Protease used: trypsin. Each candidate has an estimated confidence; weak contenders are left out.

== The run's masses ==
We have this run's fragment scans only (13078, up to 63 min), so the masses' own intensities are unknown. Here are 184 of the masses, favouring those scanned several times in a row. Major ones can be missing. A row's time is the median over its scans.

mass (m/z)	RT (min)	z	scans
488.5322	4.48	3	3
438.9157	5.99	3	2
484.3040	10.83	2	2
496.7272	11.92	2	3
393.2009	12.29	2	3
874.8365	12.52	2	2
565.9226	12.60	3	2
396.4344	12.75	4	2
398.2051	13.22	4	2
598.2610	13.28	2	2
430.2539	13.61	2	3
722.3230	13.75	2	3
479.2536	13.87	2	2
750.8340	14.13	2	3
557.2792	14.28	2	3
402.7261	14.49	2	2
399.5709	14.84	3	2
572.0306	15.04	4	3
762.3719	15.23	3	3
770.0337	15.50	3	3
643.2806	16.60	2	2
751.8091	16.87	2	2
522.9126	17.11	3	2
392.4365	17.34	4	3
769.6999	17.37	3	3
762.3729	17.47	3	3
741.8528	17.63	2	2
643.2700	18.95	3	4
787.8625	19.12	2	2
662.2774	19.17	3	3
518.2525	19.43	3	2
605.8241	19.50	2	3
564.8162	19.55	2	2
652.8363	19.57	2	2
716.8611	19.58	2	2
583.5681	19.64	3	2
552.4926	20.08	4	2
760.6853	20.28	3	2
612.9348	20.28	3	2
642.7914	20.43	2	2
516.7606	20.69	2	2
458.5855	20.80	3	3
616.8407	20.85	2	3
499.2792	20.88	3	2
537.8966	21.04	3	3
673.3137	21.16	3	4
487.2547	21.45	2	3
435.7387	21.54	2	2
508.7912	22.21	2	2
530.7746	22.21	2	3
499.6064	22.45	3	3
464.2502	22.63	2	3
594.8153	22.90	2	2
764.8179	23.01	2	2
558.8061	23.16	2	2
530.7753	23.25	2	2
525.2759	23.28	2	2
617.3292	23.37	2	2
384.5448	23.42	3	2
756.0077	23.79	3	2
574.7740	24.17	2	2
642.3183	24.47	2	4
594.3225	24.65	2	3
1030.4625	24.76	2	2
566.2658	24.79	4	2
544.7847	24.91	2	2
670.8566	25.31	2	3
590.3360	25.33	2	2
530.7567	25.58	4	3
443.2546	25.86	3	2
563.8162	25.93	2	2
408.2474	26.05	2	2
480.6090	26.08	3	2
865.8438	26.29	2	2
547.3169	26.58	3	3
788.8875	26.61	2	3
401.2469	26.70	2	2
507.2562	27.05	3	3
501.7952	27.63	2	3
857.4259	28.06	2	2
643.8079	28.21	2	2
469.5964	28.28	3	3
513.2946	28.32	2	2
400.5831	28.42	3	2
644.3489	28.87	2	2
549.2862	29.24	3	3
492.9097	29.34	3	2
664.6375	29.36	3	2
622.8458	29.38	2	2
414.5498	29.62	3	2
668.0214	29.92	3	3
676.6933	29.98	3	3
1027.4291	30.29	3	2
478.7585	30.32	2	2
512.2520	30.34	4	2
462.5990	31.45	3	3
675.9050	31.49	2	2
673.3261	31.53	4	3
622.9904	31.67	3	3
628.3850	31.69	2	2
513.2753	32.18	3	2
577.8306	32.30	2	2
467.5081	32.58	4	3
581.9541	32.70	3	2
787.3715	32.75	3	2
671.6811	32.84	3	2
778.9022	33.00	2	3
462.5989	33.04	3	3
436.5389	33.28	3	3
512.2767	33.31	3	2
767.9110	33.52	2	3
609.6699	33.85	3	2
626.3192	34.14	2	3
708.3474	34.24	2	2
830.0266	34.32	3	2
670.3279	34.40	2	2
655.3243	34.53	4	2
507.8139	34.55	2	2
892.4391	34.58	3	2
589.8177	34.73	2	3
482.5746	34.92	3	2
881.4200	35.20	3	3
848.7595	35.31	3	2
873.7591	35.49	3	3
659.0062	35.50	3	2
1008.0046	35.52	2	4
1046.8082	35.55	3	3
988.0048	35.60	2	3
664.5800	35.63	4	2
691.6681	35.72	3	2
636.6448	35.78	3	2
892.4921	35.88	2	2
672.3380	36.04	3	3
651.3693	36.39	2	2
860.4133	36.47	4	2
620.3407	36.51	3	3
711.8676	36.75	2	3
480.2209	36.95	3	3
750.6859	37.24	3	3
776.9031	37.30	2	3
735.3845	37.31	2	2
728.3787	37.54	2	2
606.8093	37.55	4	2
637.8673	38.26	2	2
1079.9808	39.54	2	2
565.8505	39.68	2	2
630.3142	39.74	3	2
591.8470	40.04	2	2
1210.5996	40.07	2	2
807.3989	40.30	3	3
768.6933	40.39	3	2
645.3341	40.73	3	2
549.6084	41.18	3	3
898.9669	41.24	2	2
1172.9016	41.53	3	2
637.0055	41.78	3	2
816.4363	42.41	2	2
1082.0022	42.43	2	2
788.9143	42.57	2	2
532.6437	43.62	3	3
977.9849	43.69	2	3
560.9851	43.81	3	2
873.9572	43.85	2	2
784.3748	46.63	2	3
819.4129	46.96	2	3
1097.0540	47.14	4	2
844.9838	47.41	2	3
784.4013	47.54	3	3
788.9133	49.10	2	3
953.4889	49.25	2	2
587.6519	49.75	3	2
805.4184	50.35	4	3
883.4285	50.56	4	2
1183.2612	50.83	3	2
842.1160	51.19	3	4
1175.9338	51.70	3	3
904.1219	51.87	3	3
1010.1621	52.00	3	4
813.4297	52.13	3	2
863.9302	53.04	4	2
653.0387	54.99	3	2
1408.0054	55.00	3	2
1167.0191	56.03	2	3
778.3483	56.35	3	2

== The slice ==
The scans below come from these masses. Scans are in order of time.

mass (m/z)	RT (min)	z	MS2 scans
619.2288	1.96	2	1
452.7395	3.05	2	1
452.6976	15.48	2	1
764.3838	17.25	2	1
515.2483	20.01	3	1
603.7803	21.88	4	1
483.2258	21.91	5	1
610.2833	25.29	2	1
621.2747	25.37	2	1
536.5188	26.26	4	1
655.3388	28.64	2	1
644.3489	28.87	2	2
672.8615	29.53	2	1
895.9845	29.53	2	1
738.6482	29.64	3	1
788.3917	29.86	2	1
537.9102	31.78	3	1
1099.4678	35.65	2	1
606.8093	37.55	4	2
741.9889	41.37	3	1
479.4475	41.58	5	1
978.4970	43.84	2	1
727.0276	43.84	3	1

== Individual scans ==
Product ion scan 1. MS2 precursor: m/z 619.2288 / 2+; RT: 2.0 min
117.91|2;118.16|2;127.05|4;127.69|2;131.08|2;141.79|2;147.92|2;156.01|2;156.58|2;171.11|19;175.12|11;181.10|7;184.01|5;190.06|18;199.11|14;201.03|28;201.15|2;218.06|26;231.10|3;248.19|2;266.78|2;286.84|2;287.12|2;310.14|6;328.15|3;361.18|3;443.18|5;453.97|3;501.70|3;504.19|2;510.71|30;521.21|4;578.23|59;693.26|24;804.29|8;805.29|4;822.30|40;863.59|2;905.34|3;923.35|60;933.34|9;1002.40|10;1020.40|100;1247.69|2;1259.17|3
Possible identities:
1. GC(cam)PTEDGC(cam)GER - 90%
Fragment annotation:
117.91|2 = ?;118.16|2 = ?;127.05|4 = ?;127.69|2 = ?;131.08|2 = ?;141.79|2 = ?;147.92|2 = ?;156.01|2 = ?;156.58|2 = ?;171.11|19 = internal-PT-CO;175.12|11 = y(1);181.10|7 = internal-PT-H2O;184.01|5 = ?;190.06|18 = a(2);199.11|14 = internal-PT;201.03|28 = ?;201.15|2 = ?;218.06|26 = b(2);231.10|3 = internal-TE;248.19|2 = ?;266.78|2 = ?;286.84|2 = ?;287.12|2 = a(3);310.14|6 = internal-PTE-H2O;328.15|3 = internal-PTE;361.18|3 = y(3);443.18|5 = internal-PTED;453.97|3 = ?;501.70|3 = y(9)-H2O 2+;504.19|2 = y(4)-NH3;510.71|30 = y(9) 2+;521.21|4 = y(4);578.23|59 = y(5);693.26|24 = y(6);804.29|8 = y(7)-H2O;805.29|4 = y(7)-NH3;822.30|40 = y(7);863.59|2 = ?;905.34|3 = y(8)-H2O;923.35|60 = y(8);933.34|9 = ?;1002.40|10 = y(9)-H2O;1020.40|100 = y(9);1247.69|2 = ?;1259.17|3 = ?

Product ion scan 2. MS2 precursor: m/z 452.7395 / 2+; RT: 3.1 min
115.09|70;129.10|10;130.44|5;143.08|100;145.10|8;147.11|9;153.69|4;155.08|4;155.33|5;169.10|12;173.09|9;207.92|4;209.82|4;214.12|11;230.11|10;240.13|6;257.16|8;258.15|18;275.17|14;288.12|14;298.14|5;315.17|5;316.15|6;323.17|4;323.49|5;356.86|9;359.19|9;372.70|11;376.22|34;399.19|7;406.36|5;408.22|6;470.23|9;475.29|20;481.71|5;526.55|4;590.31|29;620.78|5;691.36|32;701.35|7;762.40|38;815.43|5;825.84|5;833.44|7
Possible identities:
1. AAATDVTQK - 99%
Fragment annotation:
115.09|70 = a(2);129.10|10 = y(1)-H2O;130.44|5 = ?;143.08|100 = b(2);145.10|8 = internal-AT-CO;147.11|9 = y(1);153.69|4 = ?;155.08|4 = internal-AT-H2O;155.33|5 = ?;169.10|12 = ?;173.09|9 = internal-AT;207.92|4 = ?;209.82|4 = ?;214.12|11 = b(3);230.11|10 = internal-TQ;240.13|6 = ?;257.16|8 = y(2)-H2O;258.15|18 = y(2)-NH3;275.17|14 = y(2);288.12|14 = internal-ATD;298.14|5 = internal-TDV-H2O;315.17|5 = b(4);316.15|6 = internal-TDV;323.17|4 = ?;323.49|5 = ?;356.86|9 = ?;359.19|9 = y(3)-NH3;372.70|11 = y(7)-H2O 2+;376.22|34 = y(3);399.19|7 = ?;406.36|5 = ?;408.22|6 = y(8)-H2O 2+;470.23|9 = ?;475.29|20 = y(4);481.71|5 = ?;526.55|4 = ?;590.31|29 = y(5);620.78|5 = ?;691.36|32 = y(6);701.35|7 = ?;762.40|38 = y(7);815.43|5 = y(8)-H2O;825.84|5 = ?;833.44|7 = y(8)

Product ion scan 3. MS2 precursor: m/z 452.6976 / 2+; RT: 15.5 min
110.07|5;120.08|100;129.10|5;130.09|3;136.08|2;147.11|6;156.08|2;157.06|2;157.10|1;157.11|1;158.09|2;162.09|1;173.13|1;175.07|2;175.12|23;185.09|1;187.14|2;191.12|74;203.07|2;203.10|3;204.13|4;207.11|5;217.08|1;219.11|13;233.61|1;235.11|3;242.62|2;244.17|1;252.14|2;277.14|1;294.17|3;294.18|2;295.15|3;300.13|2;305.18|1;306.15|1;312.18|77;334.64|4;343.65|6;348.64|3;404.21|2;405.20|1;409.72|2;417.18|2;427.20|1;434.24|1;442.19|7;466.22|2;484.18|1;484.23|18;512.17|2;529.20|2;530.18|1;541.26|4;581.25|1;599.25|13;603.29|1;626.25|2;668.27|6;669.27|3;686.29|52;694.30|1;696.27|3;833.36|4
Possible identities:
1. AFSDGDHR - 99%
Fragment annotation:
110.07|5 = immonium H;120.08|100 = immonium F;129.10|5 = ?;130.09|3 = ?;136.08|2 = ?;147.11|6 = ?;156.08|2 = ?;157.06|2 = ?;157.10|1 = ?;157.11|1 = y(1)-H2O;158.09|2 = y(1)-NH3;162.09|1 = ?;173.13|1 = ?;175.07|2 = internal-SD-CO;175.12|23 = y(1);185.09|1 = ?;187.14|2 = ?;191.12|74 = a(2);203.07|2 = internal-SD;203.10|3 = ?;204.13|4 = ?;207.11|5 = internal-FS-CO;217.08|1 = ?;219.11|13 = b(2);233.61|1 = y(4)-H2O 2+;235.11|3 = internal-FS;242.62|2 = y(4) 2+;244.17|1 = ?;252.14|2 = ?;277.14|1 = ?;294.17|3 = y(2)-H2O;294.18|2 = ?;295.15|3 = y(2)-NH3;300.13|2 = y(5) 2+;305.18|1 = ?;306.15|1 = b(3);312.18|77 = y(2);334.64|4 = y(6)-H2O 2+;343.65|6 = y(6) 2+;348.64|3 = ?;404.21|2 = ?;405.20|1 = ?;409.72|2 = ?;417.18|2 = y(7) 2+;427.20|1 = y(3);434.24|1 = ?;442.19|7 = ?;466.22|2 = y(4)-H2O;484.18|1 = ?;484.23|18 = y(4);512.17|2 = ?;529.20|2 = ?;530.18|1 = ?;541.26|4 = ?;581.25|1 = y(5)-H2O;599.25|13 = y(5);603.29|1 = ?;626.25|2 = ?;668.27|6 = y(6)-H2O;669.27|3 = ?;686.29|52 = y(6);694.30|1 = ?;696.27|3 = ?;833.36|4 = y(7)

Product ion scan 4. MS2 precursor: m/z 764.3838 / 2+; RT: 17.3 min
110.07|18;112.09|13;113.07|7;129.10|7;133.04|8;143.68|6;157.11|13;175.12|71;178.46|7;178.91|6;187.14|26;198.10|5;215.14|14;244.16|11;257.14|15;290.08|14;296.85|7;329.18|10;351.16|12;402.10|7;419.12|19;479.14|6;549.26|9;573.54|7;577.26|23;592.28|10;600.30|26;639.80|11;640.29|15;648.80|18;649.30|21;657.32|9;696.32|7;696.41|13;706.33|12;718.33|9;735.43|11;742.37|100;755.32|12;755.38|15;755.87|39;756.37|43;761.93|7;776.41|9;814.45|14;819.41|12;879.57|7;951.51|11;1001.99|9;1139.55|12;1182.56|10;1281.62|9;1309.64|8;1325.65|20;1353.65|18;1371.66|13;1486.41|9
Possible identities:
1. TLNPEHLGQGGVQR, carrying a sodium ion in place of a proton (+21.982 Da) at an undetermined site - 40%
Fragment annotation:
110.07|18 = immonium H;112.09|13 = immonium R-NH3;113.07|7 = ?;129.10|7 = ?;133.04|8 = ?;143.68|6 = ?;157.11|13 = y(1)-H2O;175.12|71 = y(1);178.46|7 = ?;178.91|6 = ?;187.14|26 = a(2);198.10|5 = ?;215.14|14 = b(2);244.16|11 = ?;257.14|15 = ?;290.08|14 = ?;296.85|7 = ?;329.18|10 = b(3);351.16|12 = ?;402.10|7 = ?;419.12|19 = ?;479.14|6 = ?;549.26|9 = a(5);573.54|7 = ?;577.26|23 = b(5);592.28|10 = ?;600.30|26 = y(11) 2+;639.80|11 = ?;640.29|15 = ?;648.80|18 = y(12)-NH3 2+;649.30|21 = y(12)-NH3 2+ 13C;657.32|9 = y(12) 2+;696.32|7 = ?;696.41|13 = ?;706.33|12 = ?;718.33|9 = ?;735.43|11 = ?;742.37|100 = ?;755.32|12 = ?;755.38|15 = parent-H2O 2+;755.87|39 = parent-NH3 2+;756.37|43 = parent-NH3 2+ 13C;761.93|7 = ?;776.41|9 = ?;814.45|14 = y(8);819.41|12 = ?;879.57|7 = ?;951.51|11 = y(9);1001.99|9 = ?;1139.55|12 = ?;1182.56|10 = y(11)-NH3;1281.62|9 = ?;1309.64|8 = ?;1325.65|20 = a(13);1353.65|18 = b(13);1371.66|13 = ?;1486.41|9 = ?

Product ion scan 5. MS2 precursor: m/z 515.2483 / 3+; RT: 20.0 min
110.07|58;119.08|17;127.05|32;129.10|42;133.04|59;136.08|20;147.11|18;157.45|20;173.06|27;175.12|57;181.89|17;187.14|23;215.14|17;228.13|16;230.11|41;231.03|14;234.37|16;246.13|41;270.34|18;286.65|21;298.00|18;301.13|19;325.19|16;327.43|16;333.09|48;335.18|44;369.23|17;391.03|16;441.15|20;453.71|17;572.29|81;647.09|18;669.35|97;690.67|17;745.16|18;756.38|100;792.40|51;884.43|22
Possible identities:
1. GDC(cam)LITQSPPYHR - 99%
Fragment annotation:
110.07|58 = immonium H;119.08|17 = ?;127.05|32 = ?;129.10|42 = ?;133.04|59 = immonium C(cam);136.08|20 = immonium Y;147.11|18 = ?;157.45|20 = ?;173.06|27 = b(2);175.12|57 = y(1);181.89|17 = ?;187.14|23 = internal-IT-CO;215.14|17 = internal-IT;228.13|16 = ?;230.11|41 = internal-TQ;231.03|14 = ?;234.37|16 = ?;246.13|41 = ?;270.34|18 = ?;286.65|21 = y(4) 2+;298.00|18 = ?;301.13|19 = internal-YH;325.19|16 = ?;327.43|16 = ?;333.09|48 = b(3);335.18|44 = y(5) 2+;369.23|17 = ?;391.03|16 = ?;441.15|20 = ?;453.71|17 = ?;572.29|81 = y(4);647.09|18 = ?;669.35|97 = y(5);690.67|17 = ?;745.16|18 = ?;756.38|100 = y(6);792.40|51 = ?;884.43|22 = y(7)

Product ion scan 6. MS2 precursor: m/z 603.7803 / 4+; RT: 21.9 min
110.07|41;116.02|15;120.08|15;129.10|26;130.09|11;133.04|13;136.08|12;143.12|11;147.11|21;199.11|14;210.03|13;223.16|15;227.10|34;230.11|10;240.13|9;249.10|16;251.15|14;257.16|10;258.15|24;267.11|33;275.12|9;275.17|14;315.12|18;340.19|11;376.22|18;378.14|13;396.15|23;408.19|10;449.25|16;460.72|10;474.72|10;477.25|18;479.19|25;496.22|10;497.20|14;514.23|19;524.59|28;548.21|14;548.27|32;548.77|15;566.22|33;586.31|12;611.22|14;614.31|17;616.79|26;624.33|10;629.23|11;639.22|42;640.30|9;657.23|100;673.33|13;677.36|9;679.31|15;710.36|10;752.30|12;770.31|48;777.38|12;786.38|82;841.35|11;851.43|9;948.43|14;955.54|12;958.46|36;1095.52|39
Possible identities:
1. EHETC(cam)LAPELHHGNYFTTQK - 99%
Fragment annotation:
110.07|41 = immonium H;116.02|15 = ?;120.08|15 = immonium F;129.10|26 = y(1)-H2O;130.09|11 = y(1)-NH3;133.04|13 = immonium C(cam);136.08|12 = immonium Y;143.12|11 = ?;147.11|21 = y(1);199.11|14 = internal-PE-CO;210.03|13 = ?;223.16|15 = internal-LH-CO;227.10|34 = internal-PE;230.11|10 = internal-TQ;240.13|9 = ?;249.10|16 = b(2)-H2O;251.15|14 = internal-LH;257.16|10 = y(2)-H2O;258.15|24 = y(2)-NH3;267.11|33 = b(2);275.12|9 = internal-HH;275.17|14 = y(2);315.12|18 = ?;340.19|11 = internal-PEL;376.22|18 = y(3);378.14|13 = b(3)-H2O;396.15|23 = b(3);408.19|10 = ?;449.25|16 = ?;460.72|10 = ?;474.72|10 = ?;477.25|18 = internal-PELH;479.19|25 = b(4)-H2O;496.22|10 = ?;497.20|14 = b(4);514.23|19 = ?;524.59|28 = y(13) 3+;548.21|14 = ?;548.27|32 = ?;548.77|15 = ?;566.22|33 = ?;586.31|12 = ?;611.22|14 = ?;614.31|17 = internal-PELHH;616.79|26 = y(10) 2+;624.33|10 = y(5);629.23|11 = a(5);639.22|42 = b(5)-H2O;640.30|9 = ?;657.23|100 = b(5);673.33|13 = y(11) 2+;677.36|9 = ?;679.31|15 = ?;710.36|10 = ?;752.30|12 = b(6)-H2O;770.31|48 = b(6);777.38|12 = y(13)-H2O 2+;786.38|82 = y(13) 2+;841.35|11 = b(7);851.43|9 = ?;948.43|14 = ?;955.54|12 = ?;958.46|36 = y(8);1095.52|39 = y(9)

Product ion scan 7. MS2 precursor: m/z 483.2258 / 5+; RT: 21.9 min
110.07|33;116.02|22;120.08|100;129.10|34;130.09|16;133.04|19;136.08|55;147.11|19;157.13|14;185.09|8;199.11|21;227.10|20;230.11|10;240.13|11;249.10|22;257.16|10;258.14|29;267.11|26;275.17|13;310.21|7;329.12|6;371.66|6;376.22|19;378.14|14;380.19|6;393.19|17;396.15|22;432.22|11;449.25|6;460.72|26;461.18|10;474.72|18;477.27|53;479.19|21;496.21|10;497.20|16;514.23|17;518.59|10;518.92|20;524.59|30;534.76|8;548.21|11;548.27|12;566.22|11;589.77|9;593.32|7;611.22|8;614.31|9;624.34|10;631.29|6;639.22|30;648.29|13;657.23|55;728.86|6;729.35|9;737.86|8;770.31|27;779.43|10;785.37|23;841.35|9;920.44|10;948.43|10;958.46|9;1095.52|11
Same neutral mass as scan 6, at another charge and at about the same time. Shared peaks include that scan's b(7), y(1), y(2), y(3), y(5), y(8), y(9) and y(13) 3+.
Possible identities:
1. EHETC(cam)LAPELHHGNYFTTQK - 99%
Fragment annotation:
110.07|33 = immonium H;116.02|22 = ?;120.08|100 = immonium F;129.10|34 = y(1)-H2O;130.09|16 = y(1)-NH3;133.04|19 = immonium C(cam);136.08|55 = immonium Y;147.11|19 = y(1);157.13|14 = ?;185.09|8 = ?;199.11|21 = internal-PE-CO;227.10|20 = internal-PE;230.11|10 = internal-TQ;240.13|11 = ?;249.10|22 = b(2)-H2O;257.16|10 = y(2)-H2O;258.14|29 = y(2)-NH3;267.11|26 = b(2);275.17|13 = y(2);310.21|7 = ?;329.12|6 = b(5) 2+;371.66|6 = ?;376.22|19 = y(3);378.14|14 = b(3)-H2O;380.19|6 = internal-ELH;393.19|17 = ?;396.15|22 = b(3);432.22|11 = ?;449.25|6 = ?;460.72|26 = ?;461.18|10 = ?;474.72|18 = ?;477.27|53 = y(4);479.19|21 = b(4)-H2O;496.21|10 = ?;497.20|16 = b(4);514.23|17 = ?;518.59|10 = ?;518.92|20 = ?;524.59|30 = y(13) 3+;534.76|8 = ?;548.21|11 = ?;548.27|12 = y(9) 2+;566.22|11 = ?;589.77|9 = ?;593.32|7 = ?;611.22|8 = ?;614.31|9 = internal-PELHH;624.34|10 = y(5);631.29|6 = ?;639.22|30 = b(5)-H2O;648.29|13 = ?;657.23|55 = b(5);728.86|6 = y(12)-H2O 2+;729.35|9 = y(12)-H2O 2+ 13C;737.86|8 = y(12) 2+;770.31|27 = b(6);779.43|10 = ?;785.37|23 = ?;841.35|9 = b(7);920.44|10 = ?;948.43|10 = ?;958.46|9 = y(8);1095.52|11 = y(9)

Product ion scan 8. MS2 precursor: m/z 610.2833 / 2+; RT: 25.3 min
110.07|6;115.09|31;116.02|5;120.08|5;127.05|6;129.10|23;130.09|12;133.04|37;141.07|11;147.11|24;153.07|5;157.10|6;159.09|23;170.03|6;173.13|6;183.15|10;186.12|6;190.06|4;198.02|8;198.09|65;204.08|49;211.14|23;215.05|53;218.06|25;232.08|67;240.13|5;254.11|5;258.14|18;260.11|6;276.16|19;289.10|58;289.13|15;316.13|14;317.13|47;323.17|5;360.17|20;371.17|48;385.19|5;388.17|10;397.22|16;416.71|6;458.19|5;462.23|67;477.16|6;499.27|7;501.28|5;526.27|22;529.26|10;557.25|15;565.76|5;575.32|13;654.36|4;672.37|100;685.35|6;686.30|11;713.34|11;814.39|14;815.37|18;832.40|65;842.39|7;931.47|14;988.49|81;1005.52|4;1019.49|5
Possible identities:
1. AC(cam)GVC(cam)PLWEK - 99%
Fragment annotation:
110.07|6 = ?;115.09|31 = ?;116.02|5 = ?;120.08|5 = ?;127.05|6 = ?;129.10|23 = y(1)-H2O;130.09|12 = y(1)-NH3;133.04|37 = immonium C(cam);141.07|11 = ?;147.11|24 = y(1);153.07|5 = ?;157.10|6 = internal-GV;159.09|23 = immonium W;170.03|6 = ?;173.13|6 = ?;183.15|10 = internal-PL-CO;186.12|6 = ?;190.06|4 = internal-C(cam)G-CO;198.02|8 = ?;198.09|65 = ?;204.08|49 = a(2);211.14|23 = internal-PL;215.05|53 = ?;218.06|25 = internal-C(cam)G;232.08|67 = b(2);240.13|5 = ?;254.11|5 = ?;258.14|18 = y(2)-H2O;260.11|6 = internal-VC(cam);276.16|19 = y(2);289.10|58 = b(3);289.13|15 = ?;316.13|14 = internal-WE;317.13|47 = internal-C(cam)GV;323.17|5 = ?;360.17|20 = a(4);371.17|48 = internal-C(cam)PL;385.19|5 = ?;388.17|10 = b(4);397.22|16 = internal-PLW;416.71|6 = y(6) 2+;458.19|5 = ?;462.23|67 = y(3);477.16|6 = internal-C(cam)GVC(cam);499.27|7 = ?;501.28|5 = ?;526.27|22 = internal-PLWE;529.26|10 = ?;557.25|15 = internal-C(cam)PLW;565.76|5 = y(9)-H2O 2+;575.32|13 = y(4);654.36|4 = y(5)-H2O;672.37|100 = y(5);685.35|6 = ?;686.30|11 = ?;713.34|11 = ?;814.39|14 = y(6)-H2O;815.37|18 = y(6)-NH3;832.40|65 = y(6);842.39|7 = ?;931.47|14 = y(7);988.49|81 = y(8);1005.52|4 = ?;1019.49|5 = ?

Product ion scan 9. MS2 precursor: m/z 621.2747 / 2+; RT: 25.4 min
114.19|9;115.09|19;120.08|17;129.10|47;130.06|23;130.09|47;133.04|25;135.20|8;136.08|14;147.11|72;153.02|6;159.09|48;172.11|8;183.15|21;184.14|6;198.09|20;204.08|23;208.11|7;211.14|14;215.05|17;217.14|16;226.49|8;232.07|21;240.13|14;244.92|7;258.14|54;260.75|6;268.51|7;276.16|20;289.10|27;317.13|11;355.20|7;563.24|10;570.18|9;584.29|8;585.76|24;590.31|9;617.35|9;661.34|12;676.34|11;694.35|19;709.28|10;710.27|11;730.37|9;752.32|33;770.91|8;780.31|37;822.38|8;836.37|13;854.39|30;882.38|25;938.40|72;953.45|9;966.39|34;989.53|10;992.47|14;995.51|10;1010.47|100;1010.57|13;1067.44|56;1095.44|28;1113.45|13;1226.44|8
Possible identities: none found

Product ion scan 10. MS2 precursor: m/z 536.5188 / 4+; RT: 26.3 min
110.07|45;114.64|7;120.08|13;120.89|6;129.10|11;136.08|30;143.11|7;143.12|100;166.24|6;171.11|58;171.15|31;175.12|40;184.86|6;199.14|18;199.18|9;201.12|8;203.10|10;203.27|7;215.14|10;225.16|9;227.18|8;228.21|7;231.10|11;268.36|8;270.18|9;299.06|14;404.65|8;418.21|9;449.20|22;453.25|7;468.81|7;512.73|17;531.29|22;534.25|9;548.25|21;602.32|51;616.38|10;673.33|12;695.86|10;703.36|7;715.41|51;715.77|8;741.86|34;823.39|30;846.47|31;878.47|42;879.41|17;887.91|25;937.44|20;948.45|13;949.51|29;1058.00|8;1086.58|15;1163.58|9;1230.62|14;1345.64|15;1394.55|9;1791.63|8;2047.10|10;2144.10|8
Possible identities:
1. VAVVEYHDGSHAYLALQDR - 99%
Fragment annotation:
110.07|45 = immonium H;114.64|7 = ?;120.08|13 = ?;120.89|6 = ?;129.10|11 = ?;136.08|30 = immonium Y;143.11|7 = ?;143.12|100 = a(2);166.24|6 = ?;171.11|58 = b(2);171.15|31 = internal-VV-CO;175.12|40 = y(1);184.86|6 = ?;199.14|18 = internal-VV;199.18|9 = ?;201.12|8 = ?;203.10|10 = ?;203.27|7 = ?;215.14|10 = ?;225.16|9 = ?;227.18|8 = ?;228.21|7 = ?;231.10|11 = ?;268.36|8 = ?;270.18|9 = b(3);299.06|14 = ?;404.65|8 = ?;418.21|9 = y(3);449.20|22 = ?;453.25|7 = ?;468.81|7 = ?;512.73|17 = ?;531.29|22 = y(4);534.25|9 = ?;548.25|21 = ?;602.32|51 = y(5);616.38|10 = ?;673.33|12 = y(12) 2+;695.86|10 = ?;703.36|7 = ?;715.41|51 = y(6);715.77|8 = ?;741.86|34 = y(13) 2+;823.39|30 = y(14) 2+;846.47|31 = ?;878.47|42 = y(7);879.41|17 = ?;887.91|25 = y(15) 2+;937.44|20 = y(16) 2+;948.45|13 = ?;949.51|29 = y(8);1058.00|8 = ?;1086.58|15 = y(9);1163.58|9 = ?;1230.62|14 = y(11);1345.64|15 = y(12);1394.55|9 = ?;1791.63|8 = ?;2047.10|10 = ?;2144.10|8 = ?

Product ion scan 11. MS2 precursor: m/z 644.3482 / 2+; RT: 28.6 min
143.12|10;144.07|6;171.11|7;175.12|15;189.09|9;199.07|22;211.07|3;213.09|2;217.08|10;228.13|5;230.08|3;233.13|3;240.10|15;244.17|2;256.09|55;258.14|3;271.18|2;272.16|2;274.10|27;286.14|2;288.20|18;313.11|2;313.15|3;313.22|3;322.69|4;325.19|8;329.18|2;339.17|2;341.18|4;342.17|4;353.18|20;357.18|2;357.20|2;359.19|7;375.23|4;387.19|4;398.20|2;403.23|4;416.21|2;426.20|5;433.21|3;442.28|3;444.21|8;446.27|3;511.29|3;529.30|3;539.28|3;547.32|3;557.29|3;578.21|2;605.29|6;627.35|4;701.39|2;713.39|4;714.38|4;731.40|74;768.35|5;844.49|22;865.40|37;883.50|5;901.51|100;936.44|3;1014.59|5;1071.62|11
Possible identities:
1. DTGLGLSPTASLR - 99%
Fragment annotation:
143.12|10 = internal-GL-CO;144.07|6 = ?;171.11|7 = internal-GL;175.12|15 = y(1);189.09|9 = a(2);199.07|22 = b(2)-H2O;211.07|3 = ?;213.09|2 = ?;217.08|10 = b(2);228.13|5 = internal-GLG;230.08|3 = ?;233.13|3 = ?;240.10|15 = ?;244.17|2 = ?;256.09|55 = b(3)-H2O;258.14|3 = internal-GLS;271.18|2 = y(2)-NH3;272.16|2 = internal-TGL;274.10|27 = b(3);286.14|2 = internal-SPT;288.20|18 = y(2);313.11|2 = ?;313.15|3 = ?;313.22|3 = ?;322.69|4 = y(6) 2+;325.19|8 = ?;329.18|2 = internal-TGLG;339.17|2 = ?;341.18|4 = ?;342.17|4 = ?;353.18|20 = ?;357.18|2 = internal-SPTA;357.20|2 = y(7)-H2O 2+;359.19|7 = a(4);375.23|4 = y(3);387.19|4 = b(4);398.20|2 = ?;403.23|4 = ?;416.21|2 = a(5);426.20|5 = b(5)-H2O;433.21|3 = ?;442.28|3 = ?;444.21|8 = b(5);446.27|3 = y(4);511.29|3 = ?;529.30|3 = a(6);539.28|3 = b(6)-H2O;547.32|3 = y(5);557.29|3 = b(6);578.21|2 = ?;605.29|6 = ?;627.35|4 = y(6)-NH3;701.39|2 = ?;713.39|4 = y(7)-H2O;714.38|4 = y(7)-NH3;731.40|74 = y(7);768.35|5 = ?;844.49|22 = y(8);865.40|37 = ?;883.50|5 = y(9)-H2O;901.51|100 = y(9);936.44|3 = ?;1014.59|5 = y(10);1071.62|11 = y(11)

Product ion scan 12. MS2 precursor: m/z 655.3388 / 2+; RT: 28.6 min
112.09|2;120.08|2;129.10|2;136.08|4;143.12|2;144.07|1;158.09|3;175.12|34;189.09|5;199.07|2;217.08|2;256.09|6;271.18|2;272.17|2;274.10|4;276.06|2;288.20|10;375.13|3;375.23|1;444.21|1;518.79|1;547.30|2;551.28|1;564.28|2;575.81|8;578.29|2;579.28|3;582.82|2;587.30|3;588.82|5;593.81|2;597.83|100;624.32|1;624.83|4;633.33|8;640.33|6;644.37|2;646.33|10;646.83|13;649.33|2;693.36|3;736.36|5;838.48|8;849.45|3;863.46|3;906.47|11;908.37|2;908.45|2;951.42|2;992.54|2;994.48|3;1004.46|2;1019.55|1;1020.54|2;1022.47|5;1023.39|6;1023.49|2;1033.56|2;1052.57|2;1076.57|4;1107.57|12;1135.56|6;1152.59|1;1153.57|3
Possible identities: not identified

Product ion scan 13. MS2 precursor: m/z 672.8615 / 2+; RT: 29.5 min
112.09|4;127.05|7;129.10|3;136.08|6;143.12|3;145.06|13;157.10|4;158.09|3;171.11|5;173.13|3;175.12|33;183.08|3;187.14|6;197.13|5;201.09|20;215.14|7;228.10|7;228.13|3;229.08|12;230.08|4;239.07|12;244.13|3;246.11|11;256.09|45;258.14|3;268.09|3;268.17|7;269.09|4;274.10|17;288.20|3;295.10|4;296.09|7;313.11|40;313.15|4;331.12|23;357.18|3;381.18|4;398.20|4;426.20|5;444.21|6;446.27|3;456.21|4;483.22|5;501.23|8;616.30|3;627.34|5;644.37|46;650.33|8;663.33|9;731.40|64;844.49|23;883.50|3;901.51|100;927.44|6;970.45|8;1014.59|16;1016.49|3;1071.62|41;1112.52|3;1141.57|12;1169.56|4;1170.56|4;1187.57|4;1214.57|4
Possible identities:
1. D(cam)TGLGLSPTASLR - 45%
2. (cam)-DTGLGLSPTASLR - 25%
Positional isomers that this scan does not fully resolve.
Fragment annotation (top candidate):
112.09|4 = immonium R-NH3;127.05|7 = ?;129.10|3 = ?;136.08|6 = ?;143.12|3 = internal-GL-CO;145.06|13 = a(1);157.10|4 = ?;158.09|3 = y(1)-NH3;171.11|5 = internal-GL;173.13|3 = ?;175.12|33 = y(1);183.08|3 = ?;187.14|6 = ?;197.13|5 = ?;201.09|20 = ?;215.14|7 = ?;228.10|7 = ?;228.13|3 = internal-GLG;229.08|12 = ?;230.08|4 = ?;239.07|12 = ?;244.13|3 = ?;246.11|11 = a(2);256.09|45 = b(2)-H2O;258.14|3 = internal-GLS;268.09|3 = ?;268.17|7 = ?;269.09|4 = ?;274.10|17 = b(2);288.20|3 = y(2);295.10|4 = ?;296.09|7 = ?;313.11|40 = b(3)-H2O;313.15|4 = ?;331.12|23 = b(3);357.18|3 = internal-SPTA;381.18|4 = ?;398.20|4 = ?;426.20|5 = b(4)-H2O;444.21|6 = b(4);446.27|3 = y(4);456.21|4 = ?;483.22|5 = b(5)-H2O;501.23|8 = b(5);616.30|3 = ?;627.34|5 = y(6)-NH3;644.37|46 = y(6);650.33|8 = ?;663.33|9 = ?;731.40|64 = y(7);844.49|23 = y(8);883.50|3 = y(9)-H2O;901.51|100 = y(9);927.44|6 = ?;970.45|8 = ?;1014.59|16 = y(10);1016.49|3 = ?;1071.62|41 = y(11);1112.52|3 = ?;1141.57|12 = ?;1169.56|4 = ?;1170.56|4 = ?;1187.57|4 = ?;1214.57|4 = ?

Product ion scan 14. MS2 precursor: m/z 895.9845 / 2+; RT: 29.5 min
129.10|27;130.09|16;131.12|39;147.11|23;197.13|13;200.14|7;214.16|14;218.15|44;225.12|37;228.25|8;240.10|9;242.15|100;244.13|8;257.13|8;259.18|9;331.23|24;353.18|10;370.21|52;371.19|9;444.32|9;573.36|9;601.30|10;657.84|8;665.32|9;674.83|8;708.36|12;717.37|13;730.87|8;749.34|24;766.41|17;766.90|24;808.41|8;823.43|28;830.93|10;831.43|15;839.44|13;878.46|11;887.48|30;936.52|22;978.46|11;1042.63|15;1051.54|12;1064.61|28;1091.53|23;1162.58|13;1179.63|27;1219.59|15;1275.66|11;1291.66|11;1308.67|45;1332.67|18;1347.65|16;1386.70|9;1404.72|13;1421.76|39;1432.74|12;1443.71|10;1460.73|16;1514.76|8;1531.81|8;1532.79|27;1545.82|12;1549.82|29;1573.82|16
Possible identities:
1. LQQLEDKLNNELLAK, carrying a sodium ion in place of a proton (+21.982 Da) at an undetermined site - 90%
Fragment annotation:
129.10|27 = y(1)-H2O;130.09|16 = y(1)-NH3;131.12|39 = ?;147.11|23 = y(1);197.13|13 = ?;200.14|7 = y(2)-H2O;214.16|14 = a(2);218.15|44 = y(2);225.12|37 = b(2)-NH3;228.25|8 = ?;240.10|9 = ?;242.15|100 = b(2);244.13|8 = internal-DK;257.13|8 = internal-QQ;259.18|9 = ?;331.23|24 = y(3);353.18|10 = b(3)-NH3;370.21|52 = b(3);371.19|9 = internal-QLE;444.32|9 = y(4);573.36|9 = ?;601.30|10 = ?;657.84|8 = ?;665.32|9 = b(11)-H2O 2+;674.83|8 = ?;708.36|12 = ?;717.37|13 = ?;730.87|8 = b(12) 2+;749.34|24 = ?;766.41|17 = y(13)-H2O 2+;766.90|24 = y(13)-NH3 2+;808.41|8 = ?;823.43|28 = y(7);830.93|10 = y(14)-NH3 2+;831.43|15 = y(14)-NH3 2+ 13C;839.44|13 = y(14) 2+;878.46|11 = ?;887.48|30 = parent-NH3 2+;936.52|22 = y(8);978.46|11 = ?;1042.63|15 = ?;1051.54|12 = ?;1064.61|28 = y(9);1091.53|23 = ?;1162.58|13 = ?;1179.63|27 = y(10);1219.59|15 = ?;1275.66|11 = ?;1291.66|11 = y(11)-NH3;1308.67|45 = y(11);1332.67|18 = ?;1347.65|16 = b(11);1386.70|9 = ?;1404.72|13 = y(12)-NH3;1421.76|39 = y(12);1432.74|12 = a(12);1443.71|10 = b(12)-NH3;1460.73|16 = b(12);1514.76|8 = ?;1531.81|8 = y(13)-H2O;1532.79|27 = y(13)-NH3;1545.82|12 = a(13);1549.82|29 = y(13);1573.82|16 = b(13)

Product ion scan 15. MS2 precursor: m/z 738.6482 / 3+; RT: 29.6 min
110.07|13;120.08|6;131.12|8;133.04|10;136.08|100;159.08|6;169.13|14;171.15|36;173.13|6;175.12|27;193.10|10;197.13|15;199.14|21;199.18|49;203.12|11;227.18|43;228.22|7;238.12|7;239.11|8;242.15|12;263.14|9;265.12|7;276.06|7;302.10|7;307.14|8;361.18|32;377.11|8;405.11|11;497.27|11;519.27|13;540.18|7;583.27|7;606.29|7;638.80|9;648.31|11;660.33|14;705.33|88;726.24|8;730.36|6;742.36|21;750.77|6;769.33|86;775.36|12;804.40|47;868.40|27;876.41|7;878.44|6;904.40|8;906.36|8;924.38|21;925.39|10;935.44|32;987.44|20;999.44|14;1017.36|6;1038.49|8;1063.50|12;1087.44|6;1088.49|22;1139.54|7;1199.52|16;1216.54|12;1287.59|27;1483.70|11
Possible identities:
1. VVYTC(cam)DEGYQMVGEM(ox)NFR - 90%
Fragment annotation:
110.07|13 = ?;120.08|6 = immonium F;131.12|8 = ?;133.04|10 = immonium C(cam);136.08|100 = immonium Y;159.08|6 = ?;169.13|14 = ?;171.15|36 = a(2);173.13|6 = ?;175.12|27 = y(1);193.10|10 = ?;197.13|15 = ?;199.14|21 = b(2);199.18|49 = ?;203.12|11 = ?;227.18|43 = ?;228.22|7 = ?;238.12|7 = ?;239.11|8 = ?;242.15|12 = ?;263.14|9 = ?;265.12|7 = ?;276.06|7 = ?;302.10|7 = internal-DEG;307.14|8 = ?;361.18|32 = ?;377.11|8 = internal-TC(cam)D;405.11|11 = internal-C(cam)DE;497.27|11 = ?;519.27|13 = y(4)-CH4SO;540.18|7 = internal-YTC(cam)D;583.27|7 = y(4);606.29|7 = ?;638.80|9 = ?;648.31|11 = y(5)-CH4SO;660.33|14 = ?;705.33|88 = y(6)-CH4SO;726.24|8 = ?;730.36|6 = ?;742.36|21 = ?;750.77|6 = ?;769.33|86 = y(6);775.36|12 = ?;804.40|47 = y(7)-CH4SO;868.40|27 = y(7);876.41|7 = ?;878.44|6 = ?;904.40|8 = ?;906.36|8 = b(8)-H2O;924.38|21 = b(8);925.39|10 = ?;935.44|32 = y(8)-CH4SO;987.44|20 = ?;999.44|14 = y(8);1017.36|6 = ?;1038.49|8 = ?;1063.50|12 = y(9)-CH4SO;1087.44|6 = b(9);1088.49|22 = ?;1139.54|7 = ?;1199.52|16 = ?;1216.54|12 = ?;1287.59|27 = ?;1483.70|11 = ?

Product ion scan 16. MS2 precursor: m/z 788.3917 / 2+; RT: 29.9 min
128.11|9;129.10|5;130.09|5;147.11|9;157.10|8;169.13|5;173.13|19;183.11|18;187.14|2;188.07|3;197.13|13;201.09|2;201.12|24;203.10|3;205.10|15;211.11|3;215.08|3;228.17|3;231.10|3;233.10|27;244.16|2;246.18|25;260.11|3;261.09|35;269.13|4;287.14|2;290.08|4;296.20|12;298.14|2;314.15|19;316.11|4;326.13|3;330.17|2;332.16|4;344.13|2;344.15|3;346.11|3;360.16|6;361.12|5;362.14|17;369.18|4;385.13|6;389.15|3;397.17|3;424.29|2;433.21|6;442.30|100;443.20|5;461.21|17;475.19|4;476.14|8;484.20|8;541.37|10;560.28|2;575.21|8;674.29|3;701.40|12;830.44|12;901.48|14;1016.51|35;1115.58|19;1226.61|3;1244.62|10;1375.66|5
Possible identities:
1. VTMEVDAEC(cam)VPVVK - 99%
Fragment annotation:
128.11|9 = ?;129.10|5 = y(1)-H2O;130.09|5 = y(1)-NH3;147.11|9 = y(1);157.10|8 = ?;169.13|5 = internal-VP-CO;173.13|19 = a(2);183.11|18 = b(2)-H2O;187.14|2 = ?;188.07|3 = ?;197.13|13 = internal-VP;201.09|2 = internal-AE;201.12|24 = b(2);203.10|3 = ?;205.10|15 = internal-TM-CO;211.11|3 = ?;215.08|3 = internal-TM-H2O;228.17|3 = y(2)-H2O;231.10|3 = ?;233.10|27 = internal-TM;244.16|2 = ?;246.18|25 = y(2);260.11|3 = internal-C(cam)V;261.09|35 = internal-ME;269.13|4 = ?;287.14|2 = ?;290.08|4 = internal-EC(cam);296.20|12 = internal-VPV;298.14|2 = ?;314.15|19 = b(3)-H2O;316.11|4 = internal-DAE;326.13|3 = internal-EVD-H2O;330.17|2 = ?;332.16|4 = b(3);344.13|2 = internal-TME-H2O;344.15|3 = internal-EVD;346.11|3 = ?;360.16|6 = internal-MEV;361.12|5 = internal-AEC(cam);362.14|17 = internal-TME;369.18|4 = ?;385.13|6 = ?;389.15|3 = internal-EC(cam)V;397.17|3 = ?;424.29|2 = y(4)-H2O;433.21|6 = a(4);442.30|100 = y(4);443.20|5 = b(4)-H2O;461.21|17 = b(4);475.19|4 = internal-MEVD;476.14|8 = internal-DAEC(cam);484.20|8 = ?;541.37|10 = y(5);560.28|2 = b(5);575.21|8 = ?;674.29|3 = ?;701.40|12 = y(6);830.44|12 = y(7);901.48|14 = y(8);1016.51|35 = y(9);1115.58|19 = y(10);1226.61|3 = y(11)-H2O;1244.62|10 = y(11);1375.66|5 = y(12)

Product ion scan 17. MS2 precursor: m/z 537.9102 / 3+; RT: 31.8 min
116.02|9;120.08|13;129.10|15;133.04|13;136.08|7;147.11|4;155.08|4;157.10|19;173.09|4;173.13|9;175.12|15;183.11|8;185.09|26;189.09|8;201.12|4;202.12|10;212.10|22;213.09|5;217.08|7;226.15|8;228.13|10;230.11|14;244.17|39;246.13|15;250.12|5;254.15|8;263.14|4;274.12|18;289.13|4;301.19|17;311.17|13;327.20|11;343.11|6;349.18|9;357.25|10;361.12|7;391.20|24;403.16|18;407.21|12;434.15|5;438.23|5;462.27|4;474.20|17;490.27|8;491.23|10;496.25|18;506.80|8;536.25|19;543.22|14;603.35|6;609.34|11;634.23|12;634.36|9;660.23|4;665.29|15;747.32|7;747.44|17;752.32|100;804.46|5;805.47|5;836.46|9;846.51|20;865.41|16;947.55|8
Possible identities:
1. C(cam)LEAC(cam)LISEETMR - 99%
Fragment annotation:
116.02|9 = ?;120.08|13 = ?;129.10|15 = ?;133.04|13 = a(1);136.08|7 = ?;147.11|4 = ?;155.08|4 = ?;157.10|19 = ?;173.09|4 = ?;173.13|9 = ?;175.12|15 = y(1);183.11|8 = ?;185.09|26 = ?;189.09|8 = ?;201.12|4 = ?;202.12|10 = ?;212.10|22 = ?;213.09|5 = ?;217.08|7 = ?;226.15|8 = ?;228.13|10 = ?;230.11|14 = ?;244.17|39 = ?;246.13|15 = a(2);250.12|5 = ?;254.15|8 = ?;263.14|4 = ?;274.12|18 = b(2);289.13|4 = y(2)-NH3;301.19|17 = ?;311.17|13 = ?;327.20|11 = ?;343.11|6 = internal-EAC(cam)-H2O;349.18|9 = ?;357.25|10 = ?;361.12|7 = internal-EAC(cam);391.20|24 = ?;403.16|18 = b(3);407.21|12 = y(3);434.15|5 = ?;438.23|5 = ?;462.27|4 = ?;474.20|17 = b(4);490.27|8 = ?;491.23|10 = ?;496.25|18 = ?;506.80|8 = ?;536.25|19 = y(4);543.22|14 = ?;603.35|6 = ?;609.34|11 = ?;634.23|12 = b(5);634.36|9 = ?;660.23|4 = ?;665.29|15 = y(5);747.32|7 = b(6);747.44|17 = ?;752.32|100 = y(6);804.46|5 = ?;805.47|5 = ?;836.46|9 = ?;846.51|20 = ?;865.41|16 = y(7);947.55|8 = ?

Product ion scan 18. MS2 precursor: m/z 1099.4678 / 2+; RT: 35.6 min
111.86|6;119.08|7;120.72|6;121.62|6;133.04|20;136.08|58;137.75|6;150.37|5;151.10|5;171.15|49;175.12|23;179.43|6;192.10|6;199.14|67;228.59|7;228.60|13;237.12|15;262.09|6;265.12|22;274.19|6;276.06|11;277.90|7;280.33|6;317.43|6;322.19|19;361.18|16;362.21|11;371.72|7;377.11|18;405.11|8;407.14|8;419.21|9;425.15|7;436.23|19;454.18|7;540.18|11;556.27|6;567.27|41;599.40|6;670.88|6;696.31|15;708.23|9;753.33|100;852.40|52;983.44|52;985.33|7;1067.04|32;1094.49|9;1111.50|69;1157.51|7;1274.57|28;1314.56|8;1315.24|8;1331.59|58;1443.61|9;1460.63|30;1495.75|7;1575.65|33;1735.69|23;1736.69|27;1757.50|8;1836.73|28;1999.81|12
Relative to scan 15, the neutral mass is about 16.00 Da lighter. The peaks in common include that scan's b(2) and y(1). Shifted by that mass: that scan's y(4) to 567.27, y(6) to 753.33, y(7) to 852.40, y(8) to 983.44.
Possible identities:
1. VVYTC(cam)DEGYQMVGEMNFR - 99%
Fragment annotation:
111.86|6 = ?;119.08|7 = ?;120.72|6 = ?;121.62|6 = ?;133.04|20 = immonium C(cam);136.08|58 = immonium Y;137.75|6 = ?;150.37|5 = ?;151.10|5 = ?;171.15|49 = a(2);175.12|23 = y(1);179.43|6 = ?;192.10|6 = ?;199.14|67 = b(2);228.59|7 = ?;228.60|13 = ?;237.12|15 = internal-YT-CO;262.09|6 = internal-TC(cam);265.12|22 = internal-YT;274.19|6 = ?;276.06|11 = internal-C(cam)D;277.90|7 = ?;280.33|6 = ?;317.43|6 = ?;322.19|19 = y(2);361.18|16 = ?;362.21|11 = b(3);371.72|7 = ?;377.11|18 = internal-TC(cam)D;405.11|8 = internal-C(cam)DE;407.14|8 = internal-YTC(cam)-H2O;419.21|9 = y(3)-NH3;425.15|7 = internal-YTC(cam);436.23|19 = y(3);454.18|7 = ?;540.18|11 = internal-YTC(cam)D;556.27|6 = ?;567.27|41 = y(4);599.40|6 = ?;670.88|6 = ?;696.31|15 = y(5);708.23|9 = ?;753.33|100 = y(6);852.40|52 = y(7);983.44|52 = y(8);985.33|7 = ?;1067.04|32 = ?;1094.49|9 = y(9)-NH3;1111.50|69 = y(9);1157.51|7 = ?;1274.57|28 = y(10);1314.56|8 = y(11)-NH3;1315.24|8 = ?;1331.59|58 = y(11);1443.61|9 = y(12)-NH3;1460.63|30 = y(12);1495.75|7 = ?;1575.65|33 = y(13);1735.69|23 = y(14);1736.69|27 = y(14) 13C;1757.50|8 = ?;1836.73|28 = y(15);1999.81|12 = y(16)

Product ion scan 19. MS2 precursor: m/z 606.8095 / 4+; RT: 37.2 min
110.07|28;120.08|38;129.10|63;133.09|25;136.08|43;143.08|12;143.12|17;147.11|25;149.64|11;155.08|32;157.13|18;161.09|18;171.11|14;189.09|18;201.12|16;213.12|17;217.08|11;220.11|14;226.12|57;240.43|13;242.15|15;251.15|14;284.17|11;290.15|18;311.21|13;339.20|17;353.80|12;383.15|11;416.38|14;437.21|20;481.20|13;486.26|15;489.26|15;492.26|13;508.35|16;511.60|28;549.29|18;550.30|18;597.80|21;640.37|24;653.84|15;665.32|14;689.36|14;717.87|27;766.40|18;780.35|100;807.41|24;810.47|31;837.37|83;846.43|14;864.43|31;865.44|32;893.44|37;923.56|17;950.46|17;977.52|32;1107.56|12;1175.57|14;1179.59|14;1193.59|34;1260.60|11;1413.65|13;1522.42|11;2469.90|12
Possible identities:
1. AVEHLDDLPGALSELSDLH(cam)AHK - 65%
2. AVEHLDDLPGALSELSD(cam)LHAHK - 5%
Positional isomers that this scan does not fully resolve.
Fragment annotation (top candidate):
110.07|28 = immonium H;120.08|38 = ?;129.10|63 = y(1)-H2O;133.09|25 = ?;136.08|43 = ?;143.08|12 = ?;143.12|17 = a(2);147.11|25 = y(1);149.64|11 = ?;155.08|32 = ?;157.13|18 = ?;161.09|18 = ?;171.11|14 = b(2);189.09|18 = ?;201.12|16 = ?;213.12|17 = ?;217.08|11 = ?;220.11|14 = ?;226.12|57 = internal-PGA;240.43|13 = ?;242.15|15 = internal-GAL;251.15|14 = ?;284.17|11 = y(2);290.15|18 = ?;311.21|13 = ?;339.20|17 = internal-LPGA;353.80|12 = ?;383.15|11 = ?;416.38|14 = ?;437.21|20 = b(4);481.20|13 = internal-HLDD;486.26|15 = ?;489.26|15 = y(8) 2+;492.26|13 = ?;508.35|16 = ?;511.60|28 = ?;549.29|18 = y(4);550.30|18 = b(5);597.80|21 = ?;640.37|24 = ?;653.84|15 = y(11) 2+;665.32|14 = b(6);689.36|14 = y(12) 2+;717.87|27 = y(13) 2+;766.40|18 = y(14) 2+;780.35|100 = b(7);807.41|24 = ?;810.47|31 = ?;837.37|83 = ?;846.43|14 = ?;864.43|31 = y(7);865.44|32 = a(8);893.44|37 = b(8);923.56|17 = ?;950.46|17 = ?;977.52|32 = y(8);1107.56|12 = ?;1175.57|14 = y(10)-H2O;1179.59|14 = ?;1193.59|34 = y(10);1260.60|11 = ?;1413.65|13 = ?;1522.42|11 = ?;2469.90|12 = ?

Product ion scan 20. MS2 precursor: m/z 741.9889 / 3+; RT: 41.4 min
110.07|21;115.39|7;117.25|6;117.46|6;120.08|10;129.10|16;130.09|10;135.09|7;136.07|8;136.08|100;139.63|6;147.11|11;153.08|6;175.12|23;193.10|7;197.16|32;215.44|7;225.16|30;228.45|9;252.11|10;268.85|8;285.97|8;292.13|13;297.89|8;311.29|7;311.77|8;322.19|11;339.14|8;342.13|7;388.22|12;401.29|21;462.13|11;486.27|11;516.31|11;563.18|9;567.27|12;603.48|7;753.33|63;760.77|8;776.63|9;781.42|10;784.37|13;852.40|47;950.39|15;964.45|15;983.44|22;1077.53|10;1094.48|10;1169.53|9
Against scan 18, this peptide measures about 26.02 Da heavier. Recurring here: scan 18's y(1), y(2), y(4), y(6), y(7) and y(8). Moved by the same mass: that scan's b(3) to 388.22.
Possible identities:
1. (+26)-VVYTC(cam)DEGYQMVGEMNFR - 85%
Fragment annotation:
110.07|21 = ?;115.39|7 = ?;117.25|6 = ?;117.46|6 = ?;120.08|10 = immonium F;129.10|16 = ?;130.09|10 = ?;135.09|7 = ?;136.07|8 = ?;136.08|100 = immonium Y;139.63|6 = ?;147.11|11 = ?;153.08|6 = y(2)-NH3 2+;175.12|23 = y(1);193.10|7 = ?;197.16|32 = a(2);215.44|7 = ?;225.16|30 = b(2);228.45|9 = ?;252.11|10 = ?;268.85|8 = ?;285.97|8 = ?;292.13|13 = internal-YQ;297.89|8 = ?;311.29|7 = ?;311.77|8 = ?;322.19|11 = y(2);339.14|8 = ?;342.13|7 = ?;388.22|12 = b(3);401.29|21 = ?;462.13|11 = internal-C(cam)DEG;486.27|11 = ?;516.31|11 = ?;563.18|9 = ?;567.27|12 = y(4);603.48|7 = ?;753.33|63 = y(6);760.77|8 = ?;776.63|9 = ?;781.42|10 = ?;784.37|13 = ?;852.40|47 = y(7);950.39|15 = b(8);964.45|15 = ?;983.44|22 = y(8);1077.53|10 = ?;1094.48|10 = y(9)-NH3;1169.53|9 = ?

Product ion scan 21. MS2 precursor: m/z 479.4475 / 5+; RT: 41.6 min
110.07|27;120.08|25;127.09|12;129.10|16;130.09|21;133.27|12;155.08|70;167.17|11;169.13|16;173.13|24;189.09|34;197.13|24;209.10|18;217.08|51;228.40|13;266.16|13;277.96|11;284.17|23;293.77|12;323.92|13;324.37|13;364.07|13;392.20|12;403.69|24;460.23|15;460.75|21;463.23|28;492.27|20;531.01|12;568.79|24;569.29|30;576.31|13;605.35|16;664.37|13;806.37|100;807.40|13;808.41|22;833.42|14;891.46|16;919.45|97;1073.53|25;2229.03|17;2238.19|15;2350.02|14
Possible identities:
1. (+26)-AVEHLDDLPGALSELSDLHAHK - 85%
Fragment annotation:
110.07|27 = immonium H;120.08|25 = ?;127.09|12 = internal-PG-CO;129.10|16 = y(1)-H2O;130.09|21 = y(1)-NH3;133.27|12 = ?;155.08|70 = internal-PG;167.17|11 = ?;169.13|16 = a(2);173.13|24 = ?;189.09|34 = internal-SE-CO;197.13|24 = b(2);209.10|18 = internal-HA;217.08|51 = internal-SE;228.40|13 = ?;266.16|13 = y(2)-H2O;277.96|11 = ?;284.17|23 = y(2);293.77|12 = ?;323.92|13 = ?;324.37|13 = ?;364.07|13 = ?;392.20|12 = ?;403.69|24 = b(7) 2+;460.23|15 = b(8) 2+;460.75|21 = y(8) 2+;463.23|28 = b(4);492.27|20 = y(4);531.01|12 = ?;568.79|24 = y(10) 2+;569.29|30 = y(10) 2+ 13C;576.31|13 = b(5);605.35|16 = y(5);664.37|13 = ?;806.37|100 = b(7);807.40|13 = y(7);808.41|22 = ?;833.42|14 = ?;891.46|16 = a(8);919.45|97 = b(8);1073.53|25 = b(10);2229.03|17 = ?;2238.19|15 = ?;2350.02|14 = ?

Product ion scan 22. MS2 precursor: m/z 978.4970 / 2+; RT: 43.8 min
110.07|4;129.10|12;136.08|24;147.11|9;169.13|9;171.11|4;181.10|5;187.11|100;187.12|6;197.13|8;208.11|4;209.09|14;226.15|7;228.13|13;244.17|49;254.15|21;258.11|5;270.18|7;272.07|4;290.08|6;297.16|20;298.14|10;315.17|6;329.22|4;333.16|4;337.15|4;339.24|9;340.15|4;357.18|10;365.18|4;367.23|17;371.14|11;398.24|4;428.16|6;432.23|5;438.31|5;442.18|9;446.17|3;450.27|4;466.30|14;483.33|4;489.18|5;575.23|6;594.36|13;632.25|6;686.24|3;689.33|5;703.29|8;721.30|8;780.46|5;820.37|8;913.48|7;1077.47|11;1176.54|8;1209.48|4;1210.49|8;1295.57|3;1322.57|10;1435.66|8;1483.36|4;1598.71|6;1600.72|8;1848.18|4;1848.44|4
Possible identities:
1. EC(cam)VGFGAVQEVPVGLVQPA - 90%
Fragment annotation:
110.07|4 = ?;129.10|12 = ?;136.08|24 = ?;147.11|9 = ?;169.13|9 = ?;171.11|4 = ?;181.10|5 = ?;187.11|100 = y(2);187.12|6 = ?;197.13|8 = ?;208.11|4 = ?;209.09|14 = ?;226.15|7 = ?;228.13|13 = internal-GAV;244.17|49 = ?;254.15|21 = internal-PVG;258.11|5 = ?;270.18|7 = internal-VGL;272.07|4 = b(2)-H2O;290.08|6 = b(2);297.16|20 = y(3)-H2O;298.14|10 = y(3)-NH3;315.17|6 = y(3);329.22|4 = ?;333.16|4 = internal-GFGA;337.15|4 = ?;339.24|9 = ?;340.15|4 = ?;357.18|10 = internal-VQE;365.18|4 = ?;367.23|17 = internal-PVGL;371.14|11 = b(3)-H2O;398.24|4 = internal-GLVQ;428.16|6 = b(4)-H2O;432.23|5 = ?;438.31|5 = ?;442.18|9 = ?;446.17|3 = b(4);450.27|4 = ?;466.30|14 = internal-PVGLV;483.33|4 = ?;489.18|5 = ?;575.23|6 = b(5)-H2O;594.36|13 = internal-PVGLVQ;632.25|6 = b(6)-H2O;686.24|3 = ?;689.33|5 = ?;703.29|8 = b(7)-H2O;721.30|8 = b(7);780.46|5 = y(8);820.37|8 = b(8);913.48|7 = ?;1077.47|11 = b(10);1176.54|8 = b(11);1209.48|4 = ?;1210.49|8 = ?;1295.57|3 = ?;1322.57|10 = ?;1435.66|8 = ?;1483.36|4 = ?;1598.71|6 = ?;1600.72|8 = ?;1848.18|4 = ?;1848.44|4 = ?

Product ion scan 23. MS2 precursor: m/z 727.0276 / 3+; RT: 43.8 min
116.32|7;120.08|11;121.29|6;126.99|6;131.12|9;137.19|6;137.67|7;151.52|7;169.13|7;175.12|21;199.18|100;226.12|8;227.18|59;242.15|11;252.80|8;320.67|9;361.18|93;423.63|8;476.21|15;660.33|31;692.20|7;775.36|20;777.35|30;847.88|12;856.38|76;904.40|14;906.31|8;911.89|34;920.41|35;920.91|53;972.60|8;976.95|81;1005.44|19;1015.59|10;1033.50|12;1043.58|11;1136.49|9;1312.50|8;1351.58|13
Possible identities: no reliable match

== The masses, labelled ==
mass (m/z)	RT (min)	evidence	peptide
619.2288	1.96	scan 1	GC(cam)PTEDGC(cam)GER
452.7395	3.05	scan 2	AAATDVTQK
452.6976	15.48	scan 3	AFSDGDHR
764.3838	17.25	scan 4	TLNPEHLGQGGVQR + a sodium ion in place of a proton (+21.982 Da) (site open) (only a guess)
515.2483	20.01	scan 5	GDC(cam)LITQSPPYHR
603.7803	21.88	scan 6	EHETC(cam)LAPELHHGNYFTTQK
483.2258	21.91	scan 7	EHETC(cam)LAPELHHGNYFTTQK
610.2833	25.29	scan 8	AC(cam)GVC(cam)PLWEK
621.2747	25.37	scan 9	unknown
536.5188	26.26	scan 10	VAVVEYHDGSHAYLALQDR
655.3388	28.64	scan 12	unknown
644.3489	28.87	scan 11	DTGLGLSPTASLR
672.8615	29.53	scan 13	D(cam)TGLGLSPTASLR (only a guess)
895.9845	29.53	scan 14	LQQLEDKLNNELLAK plus a sodium ion in place of a proton (+21.982 Da), site not determined
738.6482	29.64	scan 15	VVYTC(cam)DEGYQMVGEM(ox)NFR
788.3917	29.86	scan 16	VTMEVDAEC(cam)VPVVK
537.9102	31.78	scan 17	C(cam)LEAC(cam)LISEETMR
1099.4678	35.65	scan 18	VVYTC(cam)DEGYQMVGEMNFR
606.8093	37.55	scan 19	AVEHLDDLPGALSELSDLH(cam)AHK (uncertain)
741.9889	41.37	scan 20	(+26)-VVYTC(cam)DEGYQMVGEMNFR
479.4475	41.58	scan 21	(+26)-AVEHLDDLPGALSELSDLHAHK
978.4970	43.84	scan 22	EC(cam)VGFGAVQEVPVGLVQPA
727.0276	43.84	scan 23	unknown